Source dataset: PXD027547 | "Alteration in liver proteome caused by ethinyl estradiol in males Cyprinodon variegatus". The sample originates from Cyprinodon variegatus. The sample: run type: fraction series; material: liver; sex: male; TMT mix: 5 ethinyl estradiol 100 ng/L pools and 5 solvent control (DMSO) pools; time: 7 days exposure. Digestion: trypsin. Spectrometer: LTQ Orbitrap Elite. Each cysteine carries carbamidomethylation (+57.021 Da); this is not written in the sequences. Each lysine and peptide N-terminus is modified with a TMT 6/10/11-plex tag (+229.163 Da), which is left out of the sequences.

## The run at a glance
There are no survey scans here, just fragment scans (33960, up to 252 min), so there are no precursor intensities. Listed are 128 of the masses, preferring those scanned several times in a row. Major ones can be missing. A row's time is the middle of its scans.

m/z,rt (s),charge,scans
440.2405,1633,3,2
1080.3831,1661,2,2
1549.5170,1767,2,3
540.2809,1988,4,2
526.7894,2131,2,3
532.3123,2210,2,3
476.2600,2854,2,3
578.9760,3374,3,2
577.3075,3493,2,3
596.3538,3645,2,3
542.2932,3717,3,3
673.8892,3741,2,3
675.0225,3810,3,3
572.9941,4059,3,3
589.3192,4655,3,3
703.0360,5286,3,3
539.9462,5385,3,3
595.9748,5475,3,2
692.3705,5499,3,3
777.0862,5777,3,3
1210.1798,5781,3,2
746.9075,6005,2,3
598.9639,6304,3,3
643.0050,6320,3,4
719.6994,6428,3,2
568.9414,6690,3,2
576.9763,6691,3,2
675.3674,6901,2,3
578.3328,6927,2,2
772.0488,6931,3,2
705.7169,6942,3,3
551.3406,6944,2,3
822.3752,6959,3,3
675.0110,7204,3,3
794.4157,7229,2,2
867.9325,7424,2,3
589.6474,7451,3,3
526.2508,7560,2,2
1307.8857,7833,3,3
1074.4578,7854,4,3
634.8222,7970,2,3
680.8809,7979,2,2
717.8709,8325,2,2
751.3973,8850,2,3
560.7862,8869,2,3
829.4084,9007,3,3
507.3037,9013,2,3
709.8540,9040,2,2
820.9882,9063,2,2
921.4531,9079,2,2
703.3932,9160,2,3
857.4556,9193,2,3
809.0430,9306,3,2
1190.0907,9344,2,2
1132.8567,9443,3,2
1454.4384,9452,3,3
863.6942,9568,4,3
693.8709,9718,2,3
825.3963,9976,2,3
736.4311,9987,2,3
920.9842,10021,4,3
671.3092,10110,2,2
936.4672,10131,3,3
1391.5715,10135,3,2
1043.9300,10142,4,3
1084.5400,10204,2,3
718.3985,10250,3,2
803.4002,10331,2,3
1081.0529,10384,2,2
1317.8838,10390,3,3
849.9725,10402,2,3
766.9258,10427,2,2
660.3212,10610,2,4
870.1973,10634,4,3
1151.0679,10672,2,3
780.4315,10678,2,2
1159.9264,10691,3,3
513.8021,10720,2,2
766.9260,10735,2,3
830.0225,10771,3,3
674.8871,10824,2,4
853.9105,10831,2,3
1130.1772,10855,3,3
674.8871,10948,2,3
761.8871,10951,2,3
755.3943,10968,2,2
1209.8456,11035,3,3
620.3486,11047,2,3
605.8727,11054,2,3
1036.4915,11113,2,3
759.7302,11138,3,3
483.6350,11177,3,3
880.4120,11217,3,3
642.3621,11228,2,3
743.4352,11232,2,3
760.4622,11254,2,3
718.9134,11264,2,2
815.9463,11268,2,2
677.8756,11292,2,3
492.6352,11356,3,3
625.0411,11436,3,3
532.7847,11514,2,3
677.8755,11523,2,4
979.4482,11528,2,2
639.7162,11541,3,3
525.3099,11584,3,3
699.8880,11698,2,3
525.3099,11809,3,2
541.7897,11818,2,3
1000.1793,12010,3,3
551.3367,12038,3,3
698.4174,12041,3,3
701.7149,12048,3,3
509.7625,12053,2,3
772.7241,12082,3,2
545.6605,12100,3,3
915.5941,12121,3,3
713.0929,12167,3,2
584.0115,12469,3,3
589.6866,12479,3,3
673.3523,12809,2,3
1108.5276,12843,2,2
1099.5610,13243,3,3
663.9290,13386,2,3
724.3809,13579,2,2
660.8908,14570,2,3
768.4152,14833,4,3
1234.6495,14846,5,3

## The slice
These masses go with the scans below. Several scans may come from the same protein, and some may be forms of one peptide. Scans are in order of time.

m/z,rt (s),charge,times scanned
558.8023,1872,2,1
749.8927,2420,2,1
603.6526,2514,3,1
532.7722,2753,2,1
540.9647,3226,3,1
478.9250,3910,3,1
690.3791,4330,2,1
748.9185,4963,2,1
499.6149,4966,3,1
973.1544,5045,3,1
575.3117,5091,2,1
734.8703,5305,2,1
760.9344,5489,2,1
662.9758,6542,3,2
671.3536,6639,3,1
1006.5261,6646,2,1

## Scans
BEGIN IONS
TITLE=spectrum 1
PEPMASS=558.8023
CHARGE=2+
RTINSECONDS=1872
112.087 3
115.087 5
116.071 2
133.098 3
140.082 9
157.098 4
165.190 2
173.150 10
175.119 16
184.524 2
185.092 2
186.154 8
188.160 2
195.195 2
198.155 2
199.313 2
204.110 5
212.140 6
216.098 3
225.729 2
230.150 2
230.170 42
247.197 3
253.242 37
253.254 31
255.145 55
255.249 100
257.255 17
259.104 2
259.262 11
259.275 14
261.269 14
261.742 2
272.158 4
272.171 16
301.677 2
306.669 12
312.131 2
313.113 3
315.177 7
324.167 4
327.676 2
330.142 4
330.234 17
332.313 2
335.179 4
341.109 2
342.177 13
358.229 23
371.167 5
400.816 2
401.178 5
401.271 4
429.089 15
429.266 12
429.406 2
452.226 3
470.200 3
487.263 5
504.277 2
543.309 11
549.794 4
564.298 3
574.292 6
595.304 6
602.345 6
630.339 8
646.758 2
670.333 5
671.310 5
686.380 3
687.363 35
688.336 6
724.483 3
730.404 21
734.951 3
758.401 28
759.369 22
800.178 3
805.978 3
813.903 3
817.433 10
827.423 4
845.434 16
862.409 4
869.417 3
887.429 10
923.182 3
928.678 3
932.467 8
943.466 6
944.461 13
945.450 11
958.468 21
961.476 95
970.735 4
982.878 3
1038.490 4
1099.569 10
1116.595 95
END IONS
Proposed sequence: QANSGASPR [firm]
Annotated peaks: 1116.595 [precursor], 255.145 [y2-NH3], 230.170 [tag ion], 687.363 [b5], 758.401 [b6], 358.229 [b1], 759.369 [y8], 730.404 [a6], 330.234 [a1], 175.119 [y1], 845.434 [b7], 272.171 [y2], 342.177 [y3-NH3], 429.266 [b2], 543.309 [b3], 817.433 [a7], 630.339 [b4], 574.292 [y6], 602.345 [a4], 688.336 [y7], 487.263 [y5], 670.333 [b5-NH3], 671.310 [y7-NH3], 330.142 [ANSG internal], 827.423 [b7-H2O], 401.271 [a2], 549.794 [precursor-H2O^2], 216.098 [SGA internal], 112.087 [immonium R-NH3], 259.104 [NSG internal]

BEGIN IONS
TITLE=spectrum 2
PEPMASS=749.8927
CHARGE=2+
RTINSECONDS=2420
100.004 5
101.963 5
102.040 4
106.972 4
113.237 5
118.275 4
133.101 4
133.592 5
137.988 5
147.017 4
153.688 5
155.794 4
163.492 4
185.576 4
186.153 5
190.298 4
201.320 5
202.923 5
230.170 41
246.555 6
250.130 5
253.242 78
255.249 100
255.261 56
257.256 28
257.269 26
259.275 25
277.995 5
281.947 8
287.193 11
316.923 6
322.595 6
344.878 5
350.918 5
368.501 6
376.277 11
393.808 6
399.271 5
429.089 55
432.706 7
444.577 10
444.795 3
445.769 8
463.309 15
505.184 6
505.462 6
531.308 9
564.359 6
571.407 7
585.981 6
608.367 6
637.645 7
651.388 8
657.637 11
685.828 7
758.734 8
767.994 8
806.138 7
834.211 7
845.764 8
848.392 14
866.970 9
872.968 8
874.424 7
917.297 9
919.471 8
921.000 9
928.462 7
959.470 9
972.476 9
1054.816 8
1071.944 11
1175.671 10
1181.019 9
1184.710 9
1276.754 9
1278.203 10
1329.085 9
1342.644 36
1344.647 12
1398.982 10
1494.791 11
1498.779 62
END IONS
Proposed sequence: GGNTSSDSTSK [good]
Annotated peaks: 1498.779 [precursor], 230.170 [tag ion], 463.309 [y2], 848.392 [b7], 287.193 [b1], 376.277 [y1], 651.388 [y4], 564.359 [y3]

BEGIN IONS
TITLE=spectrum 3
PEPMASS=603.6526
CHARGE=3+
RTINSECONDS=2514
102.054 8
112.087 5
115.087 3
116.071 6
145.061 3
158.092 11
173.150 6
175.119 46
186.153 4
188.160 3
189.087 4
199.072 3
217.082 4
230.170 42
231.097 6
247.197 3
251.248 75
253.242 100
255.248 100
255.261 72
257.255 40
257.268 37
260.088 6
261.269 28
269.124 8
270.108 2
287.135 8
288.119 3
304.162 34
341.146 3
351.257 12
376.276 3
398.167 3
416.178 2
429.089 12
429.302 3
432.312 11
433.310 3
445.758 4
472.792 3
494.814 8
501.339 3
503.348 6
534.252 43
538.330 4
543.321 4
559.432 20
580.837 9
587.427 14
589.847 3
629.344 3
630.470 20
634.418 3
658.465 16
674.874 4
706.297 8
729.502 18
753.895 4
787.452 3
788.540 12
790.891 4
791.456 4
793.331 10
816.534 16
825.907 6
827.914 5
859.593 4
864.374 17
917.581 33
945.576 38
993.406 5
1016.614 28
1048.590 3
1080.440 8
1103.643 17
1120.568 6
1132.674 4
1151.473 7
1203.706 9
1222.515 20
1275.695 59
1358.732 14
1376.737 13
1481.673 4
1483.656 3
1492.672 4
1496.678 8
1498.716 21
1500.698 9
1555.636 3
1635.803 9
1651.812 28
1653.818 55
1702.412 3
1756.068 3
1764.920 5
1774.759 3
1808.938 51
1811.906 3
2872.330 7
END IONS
Proposed sequence: KAASEASGDTEER [firm]
Annotated peaks: 1275.695 [b9], 1808.938 [precursor], 175.119 [y1], 534.252 [y4], 230.170 [tag ion], 945.576 [b5], 304.162 [y2], 917.581 [a5], 1016.614 [b6], 1222.515 [y12], 559.432 [a1], 630.470 [a2], 729.502 [b3], 1103.643 [b7], 864.374 [y8], 816.534 [b4], 658.465 [b2], 1358.732 [b10-H2O], 587.427 [b1], 1376.737 [b10], 788.540 [a4], 158.092 [y1-NH3], 793.331 [y7], 580.837 [b8^2], 287.135 [y2-NH3], 102.054 [immonium E], 706.297 [y6], 1080.440 [y10], 1151.473 [y11], 260.088 [SGD internal], 993.406 [y9], 112.087 [immonium R-NH3], 543.321 [b7-H2O^2], 288.119 [ASE internal], 629.344 [b9-H2O^2], 270.108 [ASE-H2O internal], 416.178 [y3-NH3]

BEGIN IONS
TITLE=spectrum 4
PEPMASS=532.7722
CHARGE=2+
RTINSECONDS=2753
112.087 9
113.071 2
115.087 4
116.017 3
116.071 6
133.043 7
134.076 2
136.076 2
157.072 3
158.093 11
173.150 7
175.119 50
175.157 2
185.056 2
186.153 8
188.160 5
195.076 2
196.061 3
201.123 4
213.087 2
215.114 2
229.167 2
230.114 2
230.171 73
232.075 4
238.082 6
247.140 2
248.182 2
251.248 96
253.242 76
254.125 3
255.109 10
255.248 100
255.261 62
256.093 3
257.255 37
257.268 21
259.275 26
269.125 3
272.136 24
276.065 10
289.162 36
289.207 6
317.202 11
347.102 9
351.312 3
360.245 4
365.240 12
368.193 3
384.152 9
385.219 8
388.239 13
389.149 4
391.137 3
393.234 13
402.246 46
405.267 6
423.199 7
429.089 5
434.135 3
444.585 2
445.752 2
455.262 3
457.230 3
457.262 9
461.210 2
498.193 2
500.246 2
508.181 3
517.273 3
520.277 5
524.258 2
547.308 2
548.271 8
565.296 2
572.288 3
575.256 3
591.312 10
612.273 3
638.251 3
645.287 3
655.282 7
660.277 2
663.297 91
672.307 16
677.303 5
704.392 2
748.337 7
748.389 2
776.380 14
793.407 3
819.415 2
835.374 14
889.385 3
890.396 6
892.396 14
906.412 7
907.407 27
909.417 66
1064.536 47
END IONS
Proposed sequence: YPGGGDNR [good]
Annotated peaks: 230.171 [tag ion], 175.119 [y1], 1064.536 [precursor], 289.162 [y2], 272.136 [y2-NH3], 672.307 [y7], 776.380 [b6], 393.234 [b1], 365.240 [a1], 158.093 [y1-NH3], 112.087 [immonium R-NH3], 655.282 [y7-NH3], 575.256 [y6], 136.076 [immonium Y], 547.308 [b3], 524.258 [precursor-NH3^2], 461.210 [y4]

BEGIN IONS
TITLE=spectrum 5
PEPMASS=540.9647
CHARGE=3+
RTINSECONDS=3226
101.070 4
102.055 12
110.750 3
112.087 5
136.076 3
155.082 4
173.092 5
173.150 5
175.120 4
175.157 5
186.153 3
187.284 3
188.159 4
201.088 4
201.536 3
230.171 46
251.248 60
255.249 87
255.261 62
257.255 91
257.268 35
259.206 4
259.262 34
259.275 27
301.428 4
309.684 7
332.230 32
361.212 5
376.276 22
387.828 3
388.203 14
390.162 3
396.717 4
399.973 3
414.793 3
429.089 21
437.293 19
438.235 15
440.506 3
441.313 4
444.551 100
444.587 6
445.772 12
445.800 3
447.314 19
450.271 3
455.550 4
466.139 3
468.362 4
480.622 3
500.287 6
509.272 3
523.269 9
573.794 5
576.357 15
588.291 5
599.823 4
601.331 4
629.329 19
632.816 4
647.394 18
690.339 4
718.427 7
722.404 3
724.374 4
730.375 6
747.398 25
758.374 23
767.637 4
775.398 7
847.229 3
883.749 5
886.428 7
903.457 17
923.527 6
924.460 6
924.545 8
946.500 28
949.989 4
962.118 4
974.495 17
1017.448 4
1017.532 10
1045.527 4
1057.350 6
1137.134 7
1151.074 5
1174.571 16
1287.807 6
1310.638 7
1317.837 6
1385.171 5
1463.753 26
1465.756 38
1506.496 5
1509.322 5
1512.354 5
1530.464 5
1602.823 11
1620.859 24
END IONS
Proposed sequence: MREEQAAEAK [firm]
Annotated peaks: 230.171 [tag ion], 946.500 [a6], 747.398 [a4], 758.374 [b4-NH3], 376.276 [y1], 447.314 [y2], 629.329 [b3-NH3], 647.394 [y4], 903.457 [b5], 974.495 [b6], 1174.571 [b8], 576.357 [y3], 388.203 [b4^2], 102.055 [immonium E], 1017.532 [a7], 523.269 [b7^2], 718.427 [y5], 886.428 [b5-NH3], 775.398 [b4], 500.287 [b2-NH3], 361.212 [b1], 112.087 [immonium R-NH3], 1045.527 [b7], 101.070 [immonium Q]

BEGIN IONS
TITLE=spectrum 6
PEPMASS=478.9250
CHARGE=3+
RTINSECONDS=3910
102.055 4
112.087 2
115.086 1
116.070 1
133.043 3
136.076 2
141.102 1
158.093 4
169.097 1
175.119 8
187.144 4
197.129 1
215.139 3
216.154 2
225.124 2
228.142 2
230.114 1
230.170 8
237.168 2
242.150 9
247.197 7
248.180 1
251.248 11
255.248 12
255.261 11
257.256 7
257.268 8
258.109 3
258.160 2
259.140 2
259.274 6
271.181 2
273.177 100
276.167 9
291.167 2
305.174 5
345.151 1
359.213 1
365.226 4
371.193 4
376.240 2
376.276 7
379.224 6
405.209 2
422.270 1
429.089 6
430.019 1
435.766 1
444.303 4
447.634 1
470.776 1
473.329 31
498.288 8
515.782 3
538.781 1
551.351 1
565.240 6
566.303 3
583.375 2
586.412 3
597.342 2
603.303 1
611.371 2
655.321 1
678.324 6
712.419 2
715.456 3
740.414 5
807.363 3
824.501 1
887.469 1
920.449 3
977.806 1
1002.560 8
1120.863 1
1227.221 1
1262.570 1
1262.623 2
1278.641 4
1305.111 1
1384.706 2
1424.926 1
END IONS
Proposed sequence: ERLELCETR [firm]
Annotated peaks: 276.167 [y2], 230.170 [tag ion], 175.119 [y1], 498.288 [b2-NH3], 565.240 [y4], 379.224 [b4^2], 678.324 [y5], 740.414 [b4-NH3], 102.055 [immonium E], 158.093 [y1-NH3], 920.449 [y7], 807.363 [y6], 133.043 [immonium C(cam)], 515.782 [b6^2], 611.371 [b3-NH3], 259.140 [y2-NH3], 405.209 [y3], 258.160 [b2^2], 112.087 [immonium R-NH3], 359.213 [b1], 538.781 [y8^2], 435.766 [b5^2]

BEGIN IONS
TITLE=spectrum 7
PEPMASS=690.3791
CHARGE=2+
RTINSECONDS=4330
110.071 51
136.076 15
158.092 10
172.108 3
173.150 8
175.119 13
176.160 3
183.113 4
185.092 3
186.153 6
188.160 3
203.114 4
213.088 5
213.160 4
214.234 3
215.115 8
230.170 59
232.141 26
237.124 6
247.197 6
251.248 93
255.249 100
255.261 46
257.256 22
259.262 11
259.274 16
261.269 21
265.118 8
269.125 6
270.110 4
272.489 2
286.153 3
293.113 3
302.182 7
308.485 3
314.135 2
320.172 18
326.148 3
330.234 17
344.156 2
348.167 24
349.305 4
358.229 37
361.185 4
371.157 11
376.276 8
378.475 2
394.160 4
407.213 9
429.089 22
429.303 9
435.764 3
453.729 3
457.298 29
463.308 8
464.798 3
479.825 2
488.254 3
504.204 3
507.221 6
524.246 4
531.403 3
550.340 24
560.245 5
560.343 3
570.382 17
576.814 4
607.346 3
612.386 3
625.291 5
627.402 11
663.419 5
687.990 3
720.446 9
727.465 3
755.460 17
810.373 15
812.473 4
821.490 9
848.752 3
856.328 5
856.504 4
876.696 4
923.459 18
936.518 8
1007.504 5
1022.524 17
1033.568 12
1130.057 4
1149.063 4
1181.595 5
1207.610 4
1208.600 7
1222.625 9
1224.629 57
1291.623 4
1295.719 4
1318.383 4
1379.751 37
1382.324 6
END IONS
Proposed sequence: QVIGQTYEGR [firm]
Annotated peaks: 230.170 [tag ion], 358.229 [b1], 1379.751 [precursor], 457.298 [b2], 232.141 [y2], 923.459 [y8], 330.234 [a1], 1022.524 [y9], 570.382 [b3], 755.460 [b5], 810.373 [y7], 136.076 [immonium Y], 175.119 [y1], 627.402 [b4], 158.092 [y1-NH3], 429.303 [a2], 215.115 [y2-NH3], 507.221 [y4-NH3], 625.291 [y5], 524.246 [y4], 361.185 [y3], 394.160 [TYE internal], 856.504 [b6], 727.465 [a5], 344.156 [y3-NH3]

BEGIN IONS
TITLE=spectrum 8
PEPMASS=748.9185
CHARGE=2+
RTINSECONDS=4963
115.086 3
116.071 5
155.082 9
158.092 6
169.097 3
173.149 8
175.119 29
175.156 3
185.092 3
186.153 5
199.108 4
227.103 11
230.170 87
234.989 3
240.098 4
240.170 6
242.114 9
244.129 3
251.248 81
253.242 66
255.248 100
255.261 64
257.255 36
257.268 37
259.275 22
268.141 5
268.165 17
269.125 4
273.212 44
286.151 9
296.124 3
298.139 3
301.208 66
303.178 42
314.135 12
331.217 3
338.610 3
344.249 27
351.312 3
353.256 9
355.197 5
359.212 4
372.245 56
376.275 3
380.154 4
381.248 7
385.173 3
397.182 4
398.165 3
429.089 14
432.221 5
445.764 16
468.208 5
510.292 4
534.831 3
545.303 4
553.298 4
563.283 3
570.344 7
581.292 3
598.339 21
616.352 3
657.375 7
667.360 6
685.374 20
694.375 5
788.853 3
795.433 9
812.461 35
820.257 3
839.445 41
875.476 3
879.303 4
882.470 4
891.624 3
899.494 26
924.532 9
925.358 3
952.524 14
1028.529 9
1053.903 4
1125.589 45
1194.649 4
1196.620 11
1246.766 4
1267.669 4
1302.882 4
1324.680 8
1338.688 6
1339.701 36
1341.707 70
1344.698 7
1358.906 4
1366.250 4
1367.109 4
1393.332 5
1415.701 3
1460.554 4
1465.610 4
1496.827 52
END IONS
Proposed sequence: AAPESPGLIEQR [firm]
Annotated peaks: 230.170 [tag ion], 301.208 [b1], 372.245 [b2], 1496.827 [precursor], 1125.589 [y10], 273.212 [a1], 303.178 [y2], 839.445 [b7], 812.461 [y7], 175.119 [y1], 344.249 [a2], 899.494 [y8], 598.339 [b4], 685.374 [b5], 268.165 [PGL internal], 952.524 [b8], 314.135 [PES internal], 1196.620 [y11], 286.151 [y2-NH3], 795.433 [y7-NH3], 242.114 [SPG internal], 924.532 [a8], 1028.529 [y9], 381.248 [PGLI internal], 657.375 [a5], 570.344 [a4], 667.360 [b5-H2O], 158.092 [y1-NH3], 355.197 [SPGL internal], 432.221 [y3], 468.208 [PESPG internal], 545.303 [y4], 882.470 [y8-NH3], 510.292 [PGLIE internal], 1194.649 [b10], 385.173 [APES internal], 581.292 [PESPGL internal], 298.139 [APE internal], 296.124 [PES-H2O internal]

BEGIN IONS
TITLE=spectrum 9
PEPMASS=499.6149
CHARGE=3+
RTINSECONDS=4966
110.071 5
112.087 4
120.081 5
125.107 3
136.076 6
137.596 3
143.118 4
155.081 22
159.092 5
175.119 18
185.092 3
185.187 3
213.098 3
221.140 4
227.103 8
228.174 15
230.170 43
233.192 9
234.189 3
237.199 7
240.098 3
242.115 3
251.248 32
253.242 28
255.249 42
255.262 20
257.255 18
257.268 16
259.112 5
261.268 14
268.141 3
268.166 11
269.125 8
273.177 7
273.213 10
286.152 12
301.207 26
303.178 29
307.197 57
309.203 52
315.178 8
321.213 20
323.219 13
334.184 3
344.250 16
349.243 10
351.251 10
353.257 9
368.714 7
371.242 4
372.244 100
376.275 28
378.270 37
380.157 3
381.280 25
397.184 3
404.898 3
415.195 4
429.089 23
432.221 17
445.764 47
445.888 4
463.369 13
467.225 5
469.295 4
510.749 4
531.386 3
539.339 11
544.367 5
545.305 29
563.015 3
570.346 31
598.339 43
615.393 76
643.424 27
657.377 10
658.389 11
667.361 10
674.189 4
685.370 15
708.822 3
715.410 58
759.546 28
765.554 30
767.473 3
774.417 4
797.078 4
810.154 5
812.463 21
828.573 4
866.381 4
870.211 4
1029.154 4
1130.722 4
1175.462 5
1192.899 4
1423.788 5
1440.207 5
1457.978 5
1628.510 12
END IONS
The same neutral mass as scan 8, at another charge and at about the same time. Shared peaks include that scan's b2, b4, b5, y1, y2, y3, y4 and y7.
Proposed sequence: AAPESPGLIEQR [firm]
Annotated peaks: 372.244 [b2], 715.410 [y6], 230.170 [tag ion], 598.339 [b4], 570.346 [a4], 303.178 [y2], 545.305 [y4], 301.207 [b1], 812.463 [y7], 175.119 [y1], 432.221 [y3], 344.250 [a2], 685.370 [b5], 286.152 [y2-NH3], 268.166 [PGL internal], 658.389 [y5], 657.377 [a5], 273.213 [a1], 667.361 [b5-H2O], 112.087 [immonium R-NH3], 469.295 [b3], 415.195 [y3-NH3], 242.115 [SPG internal]

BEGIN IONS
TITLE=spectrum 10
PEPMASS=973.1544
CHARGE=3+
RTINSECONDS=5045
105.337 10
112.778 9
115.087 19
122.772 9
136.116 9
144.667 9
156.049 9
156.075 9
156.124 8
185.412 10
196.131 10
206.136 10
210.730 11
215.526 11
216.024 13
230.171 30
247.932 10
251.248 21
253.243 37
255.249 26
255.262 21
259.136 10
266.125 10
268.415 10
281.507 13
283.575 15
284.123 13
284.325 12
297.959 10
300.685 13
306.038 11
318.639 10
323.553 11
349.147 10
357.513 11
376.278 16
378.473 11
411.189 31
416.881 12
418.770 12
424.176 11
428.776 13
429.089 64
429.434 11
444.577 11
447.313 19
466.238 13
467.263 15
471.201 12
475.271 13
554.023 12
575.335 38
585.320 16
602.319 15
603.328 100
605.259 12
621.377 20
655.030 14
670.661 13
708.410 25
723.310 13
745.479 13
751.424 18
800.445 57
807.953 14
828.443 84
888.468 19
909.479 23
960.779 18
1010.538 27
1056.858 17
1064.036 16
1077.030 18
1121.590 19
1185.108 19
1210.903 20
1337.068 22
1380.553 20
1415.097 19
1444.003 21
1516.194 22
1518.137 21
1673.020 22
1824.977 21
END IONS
Proposed sequence: ASSQPQPPSEPGEESGLTNSSSSAK [good]
Annotated peaks: 603.328 [b4], 828.443 [b6], 800.445 [a6], 575.335 [a4], 411.189 [PPSE internal], 230.171 [tag ion], 1010.538 [y8], 708.410 [y5], 909.479 [y7], 621.377 [y4], 447.313 [y2], 585.320 [b4-H2O], 376.278 [y1], 475.271 [b3], 284.123 [EPG internal]

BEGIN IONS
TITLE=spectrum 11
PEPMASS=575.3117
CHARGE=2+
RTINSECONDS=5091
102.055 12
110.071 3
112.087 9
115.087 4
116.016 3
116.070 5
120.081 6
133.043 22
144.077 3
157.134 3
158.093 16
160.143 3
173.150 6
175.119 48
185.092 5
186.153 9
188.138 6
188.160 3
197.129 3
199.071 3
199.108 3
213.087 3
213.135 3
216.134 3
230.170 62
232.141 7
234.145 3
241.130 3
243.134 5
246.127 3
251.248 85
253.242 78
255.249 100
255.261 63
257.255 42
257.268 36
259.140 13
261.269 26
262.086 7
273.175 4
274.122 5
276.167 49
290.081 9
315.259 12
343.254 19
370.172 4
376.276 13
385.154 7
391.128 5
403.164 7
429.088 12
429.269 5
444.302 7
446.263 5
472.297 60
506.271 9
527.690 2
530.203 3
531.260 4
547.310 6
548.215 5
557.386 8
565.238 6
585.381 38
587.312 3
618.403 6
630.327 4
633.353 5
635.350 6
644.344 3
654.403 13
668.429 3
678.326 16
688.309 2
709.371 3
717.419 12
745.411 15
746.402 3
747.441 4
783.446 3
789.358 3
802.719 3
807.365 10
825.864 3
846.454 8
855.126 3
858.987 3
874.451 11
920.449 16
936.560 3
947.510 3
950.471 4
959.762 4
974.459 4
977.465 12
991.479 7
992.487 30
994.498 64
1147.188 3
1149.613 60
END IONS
Compared with scan 6, this peptide measures about 285.14 Da lighter. The peaks in common include scan 6's y1, y2, y4, y5 and y6.
Proposed sequence: LELCETR [firm]
Annotated peaks: 230.170 [tag ion], 472.297 [b2], 1149.613 [precursor], 276.167 [y2], 175.119 [y1], 585.381 [b3], 133.043 [immonium C(cam)], 343.254 [b1], 678.326 [y5], 158.093 [y1-NH3], 745.411 [b4], 259.140 [y2-NH3], 315.259 [a1], 717.419 [a4], 102.055 [immonium E], 874.451 [b5], 807.365 [y6], 112.087 [immonium R-NH3], 557.386 [a3], 846.454 [a5], 444.302 [a2], 385.154 [ELC-H2O internal], 403.164 [ELC internal], 565.238 [y4], 548.215 [y4-NH3], 391.128 [CET internal], 789.358 [y6-H2O]

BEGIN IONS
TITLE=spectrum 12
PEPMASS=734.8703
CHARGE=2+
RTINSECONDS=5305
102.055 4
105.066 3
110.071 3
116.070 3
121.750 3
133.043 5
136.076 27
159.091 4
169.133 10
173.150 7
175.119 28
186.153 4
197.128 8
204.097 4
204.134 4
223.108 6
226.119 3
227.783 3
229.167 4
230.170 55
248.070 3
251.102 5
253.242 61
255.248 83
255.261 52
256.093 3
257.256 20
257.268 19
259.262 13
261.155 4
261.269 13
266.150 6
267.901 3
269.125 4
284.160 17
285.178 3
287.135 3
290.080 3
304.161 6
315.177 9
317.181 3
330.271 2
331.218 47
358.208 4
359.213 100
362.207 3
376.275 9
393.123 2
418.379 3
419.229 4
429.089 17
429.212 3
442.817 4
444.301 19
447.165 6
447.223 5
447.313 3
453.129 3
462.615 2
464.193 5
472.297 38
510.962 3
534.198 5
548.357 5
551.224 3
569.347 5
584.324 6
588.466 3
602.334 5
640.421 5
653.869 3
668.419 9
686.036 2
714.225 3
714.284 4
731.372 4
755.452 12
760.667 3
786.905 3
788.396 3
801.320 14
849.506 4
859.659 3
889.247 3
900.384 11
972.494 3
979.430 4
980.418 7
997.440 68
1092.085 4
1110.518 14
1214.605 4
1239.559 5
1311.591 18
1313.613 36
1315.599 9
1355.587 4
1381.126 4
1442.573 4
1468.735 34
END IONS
Proposed sequence: unidentified

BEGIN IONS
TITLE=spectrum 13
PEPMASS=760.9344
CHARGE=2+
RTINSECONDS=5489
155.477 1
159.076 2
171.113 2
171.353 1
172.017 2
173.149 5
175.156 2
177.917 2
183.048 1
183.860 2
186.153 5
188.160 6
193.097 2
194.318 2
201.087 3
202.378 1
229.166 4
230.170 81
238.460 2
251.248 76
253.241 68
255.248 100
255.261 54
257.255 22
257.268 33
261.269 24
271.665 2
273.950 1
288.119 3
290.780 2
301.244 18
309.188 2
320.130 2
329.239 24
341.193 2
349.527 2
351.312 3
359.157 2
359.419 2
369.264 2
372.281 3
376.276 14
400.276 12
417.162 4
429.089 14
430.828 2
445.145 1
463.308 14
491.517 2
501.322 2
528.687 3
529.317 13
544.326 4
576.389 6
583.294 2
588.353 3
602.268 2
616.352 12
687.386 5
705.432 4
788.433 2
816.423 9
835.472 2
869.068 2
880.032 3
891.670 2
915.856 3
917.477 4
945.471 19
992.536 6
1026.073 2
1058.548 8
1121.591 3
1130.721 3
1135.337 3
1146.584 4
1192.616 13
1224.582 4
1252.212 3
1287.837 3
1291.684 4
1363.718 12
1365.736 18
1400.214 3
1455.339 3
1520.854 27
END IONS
Proposed sequence: VAESAEELSK [firm]
Annotated peaks: 230.170 [tag ion], 1520.854 [precursor], 329.239 [b1], 945.471 [b7], 301.244 [a1], 463.308 [y2], 376.276 [y1], 529.317 [b3], 1192.616 [y9], 400.276 [b2], 616.352 [b4], 816.423 [b6], 1058.548 [b8], 576.389 [y3], 992.536 [y7], 687.386 [b5], 705.432 [y4], 917.477 [a7], 417.162 [ESAE internal], 588.353 [a4], 372.281 [a2], 288.119 [AES internal], 1121.591 [y8], 501.322 [a3], 788.433 [a6], 359.157 [AESA internal]

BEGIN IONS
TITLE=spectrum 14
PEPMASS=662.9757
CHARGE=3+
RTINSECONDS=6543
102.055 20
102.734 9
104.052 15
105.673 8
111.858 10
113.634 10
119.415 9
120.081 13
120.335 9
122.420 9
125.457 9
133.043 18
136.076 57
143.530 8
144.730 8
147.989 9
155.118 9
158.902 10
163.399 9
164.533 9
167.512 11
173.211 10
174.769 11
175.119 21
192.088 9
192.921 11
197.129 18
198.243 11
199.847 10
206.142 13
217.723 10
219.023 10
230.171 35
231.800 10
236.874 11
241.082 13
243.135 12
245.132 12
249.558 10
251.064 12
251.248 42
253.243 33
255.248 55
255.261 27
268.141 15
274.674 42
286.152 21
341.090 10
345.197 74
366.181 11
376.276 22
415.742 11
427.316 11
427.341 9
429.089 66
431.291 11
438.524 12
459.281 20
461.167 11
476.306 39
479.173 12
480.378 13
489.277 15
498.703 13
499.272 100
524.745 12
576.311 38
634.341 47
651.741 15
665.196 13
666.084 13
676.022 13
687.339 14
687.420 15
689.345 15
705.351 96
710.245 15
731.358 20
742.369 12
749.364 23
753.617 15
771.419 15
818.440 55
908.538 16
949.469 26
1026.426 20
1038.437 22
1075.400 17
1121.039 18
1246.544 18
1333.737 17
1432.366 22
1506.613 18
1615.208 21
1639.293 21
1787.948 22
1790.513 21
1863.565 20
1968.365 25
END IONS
Proposed sequence: DPGYSCEMLESSVQR [firm]
Annotated peaks: 499.272 [b3], 705.351 [y6], 345.197 [b1], 136.076 [immonium Y], 818.440 [y7], 576.311 [y5], 230.171 [tag ion], 949.469 [y8], 749.364 [b5], 1038.437 [b7], 286.152 [y2-NH3], 175.119 [y1], 102.055 [immonium E], 731.358 [b5-H2O], 133.043 [immonium C(cam)], 104.052 [immonium M], 489.277 [y4], 687.339 [y6-H2O]

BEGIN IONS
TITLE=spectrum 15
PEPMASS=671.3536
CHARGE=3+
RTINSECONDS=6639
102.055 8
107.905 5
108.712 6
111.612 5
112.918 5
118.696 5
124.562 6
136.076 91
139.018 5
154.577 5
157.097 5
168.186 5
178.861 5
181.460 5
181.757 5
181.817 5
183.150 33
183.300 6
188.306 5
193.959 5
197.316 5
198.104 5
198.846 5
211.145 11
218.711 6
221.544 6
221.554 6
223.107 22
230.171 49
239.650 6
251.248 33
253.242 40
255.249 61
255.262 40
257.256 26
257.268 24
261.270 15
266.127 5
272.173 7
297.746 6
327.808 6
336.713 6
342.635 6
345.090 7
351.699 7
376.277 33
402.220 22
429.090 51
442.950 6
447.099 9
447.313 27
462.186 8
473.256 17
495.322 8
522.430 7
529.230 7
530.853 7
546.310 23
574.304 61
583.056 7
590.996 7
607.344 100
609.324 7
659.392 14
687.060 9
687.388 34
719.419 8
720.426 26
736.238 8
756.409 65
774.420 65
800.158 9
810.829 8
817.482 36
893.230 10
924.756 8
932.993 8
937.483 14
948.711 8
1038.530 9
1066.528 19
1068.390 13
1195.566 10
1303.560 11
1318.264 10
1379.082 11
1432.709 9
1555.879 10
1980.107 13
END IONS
Proposed sequence: GDATLSYEEPICAK [firm]
Annotated peaks: 607.344 [y3], 136.076 [immonium Y], 774.420 [b6], 756.409 [b6-H2O], 574.304 [b4], 230.171 [tag ion], 817.482 [y5], 687.388 [b5], 376.277 [y1], 183.150 [PI-CO internal], 447.313 [y2], 720.426 [y4], 546.310 [a4], 402.220 [b2], 1066.528 [b8], 473.256 [b3], 937.483 [b7], 659.392 [a5], 211.145 [PI internal], 1195.566 [b9], 1038.530 [a8], 102.055 [immonium E]

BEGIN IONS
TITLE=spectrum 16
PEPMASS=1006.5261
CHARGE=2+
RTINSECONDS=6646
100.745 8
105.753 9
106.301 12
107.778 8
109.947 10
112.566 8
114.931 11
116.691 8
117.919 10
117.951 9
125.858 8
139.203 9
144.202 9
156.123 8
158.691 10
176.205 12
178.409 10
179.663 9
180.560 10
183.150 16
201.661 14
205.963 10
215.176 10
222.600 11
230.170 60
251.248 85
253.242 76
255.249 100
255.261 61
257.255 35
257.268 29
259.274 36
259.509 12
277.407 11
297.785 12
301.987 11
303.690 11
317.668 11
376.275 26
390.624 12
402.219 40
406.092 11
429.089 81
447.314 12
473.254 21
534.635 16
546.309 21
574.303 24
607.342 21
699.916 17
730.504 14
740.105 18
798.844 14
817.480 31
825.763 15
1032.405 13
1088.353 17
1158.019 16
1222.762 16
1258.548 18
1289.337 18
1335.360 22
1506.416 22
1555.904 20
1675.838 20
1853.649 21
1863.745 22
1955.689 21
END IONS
The same neutral mass as scan 15, in a different charge state and at about the same time. The peaks in common include that scan's b2, b3, b4, y1, y2, y3 and y5.
Proposed sequence: GDATLSYEEPICAK [good]
Annotated peaks: 230.170 [tag ion], 402.219 [b2], 817.480 [y5], 376.275 [y1], 574.303 [b4], 473.254 [b3], 546.309 [a4], 607.342 [y3], 447.314 [y2]

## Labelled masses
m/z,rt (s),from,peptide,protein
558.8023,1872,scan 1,QANSGASPR,Carboxypeptidase B (A0A3Q2G073)
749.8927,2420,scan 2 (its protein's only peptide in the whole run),GGNTSSDSTSK,Zgc:172121 (A0A3Q2C8Q2) (rests on one peptide)
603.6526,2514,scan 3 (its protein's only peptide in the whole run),KAASEASGDTEER,Chromobox protein homolog 1-like (A0A3Q2D1B8) (rests on one peptide)
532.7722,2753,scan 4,YPGGGDNR,EWS RNA-binding protein 1b (A0A3Q2D020)
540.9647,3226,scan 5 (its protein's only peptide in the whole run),MREEQAAEAK,ADP-ribosylation factor GTPase activating protein 2 (A0A3Q2E4Y5) (rests on one peptide)
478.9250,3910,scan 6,ERLELCETR,Cytochrome b-c1 complex subunit 6 (A0A3Q2CB83)
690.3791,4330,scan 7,QVIGQTYEGR,Carboxypeptidase B (A0A3Q2G073)
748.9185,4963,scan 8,AAPESPGLIEQR,MICOS complex subunit (A0A3Q2D337)
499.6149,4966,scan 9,AAPESPGLIEQR,MICOS complex subunit (A0A3Q2D337)
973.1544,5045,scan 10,ASSQPQPPSEPGEESGLTNSSSSAK,MICOS complex subunit (A0A3Q2D337)
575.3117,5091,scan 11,LELCETR,Cytochrome b-c1 complex subunit 6 (A0A3Q2CB83)
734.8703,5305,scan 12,unknown,-
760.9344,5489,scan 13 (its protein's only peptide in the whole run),VAESAEELSK,ADP-ribosylation factor (A0A3Q2CPR6) (rests on one peptide)
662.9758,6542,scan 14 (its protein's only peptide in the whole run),DPGYSCEMLESSVQR,Mitochondrial enolase superfamily member 1 (A0A3Q2DPB8) (rests on one peptide)
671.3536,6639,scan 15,GDATLSYEEPICAK,EWS RNA-binding protein 1b (A0A3Q2D020)
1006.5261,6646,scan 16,GDATLSYEEPICAK,EWS RNA-binding protein 1b (A0A3Q2D020)

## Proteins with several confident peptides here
- Scans 1 and 7: 2 peptides of Carboxypeptidase B (A0A3Q2G073). These scans cover residues 109-117 and 148-157 of its 423 residues.
- Scans 4, 15 and 16: 2 peptides of EWS RNA-binding protein 1b (A0A3Q2D020). These scans cover residues 260-267 and 372-385 of its 602 residues.
- Scans 6 and 11: 2 peptides of Cytochrome b-c1 complex subunit 6 (A0A3Q2CB83). These scans cover residues 48-56 of its 91 residues.
- Scans 8, 9 and 10: 2 peptides of MICOS complex subunit (A0A3Q2D337). These scans cover residues 49-60 and 190-214 of its 372 residues.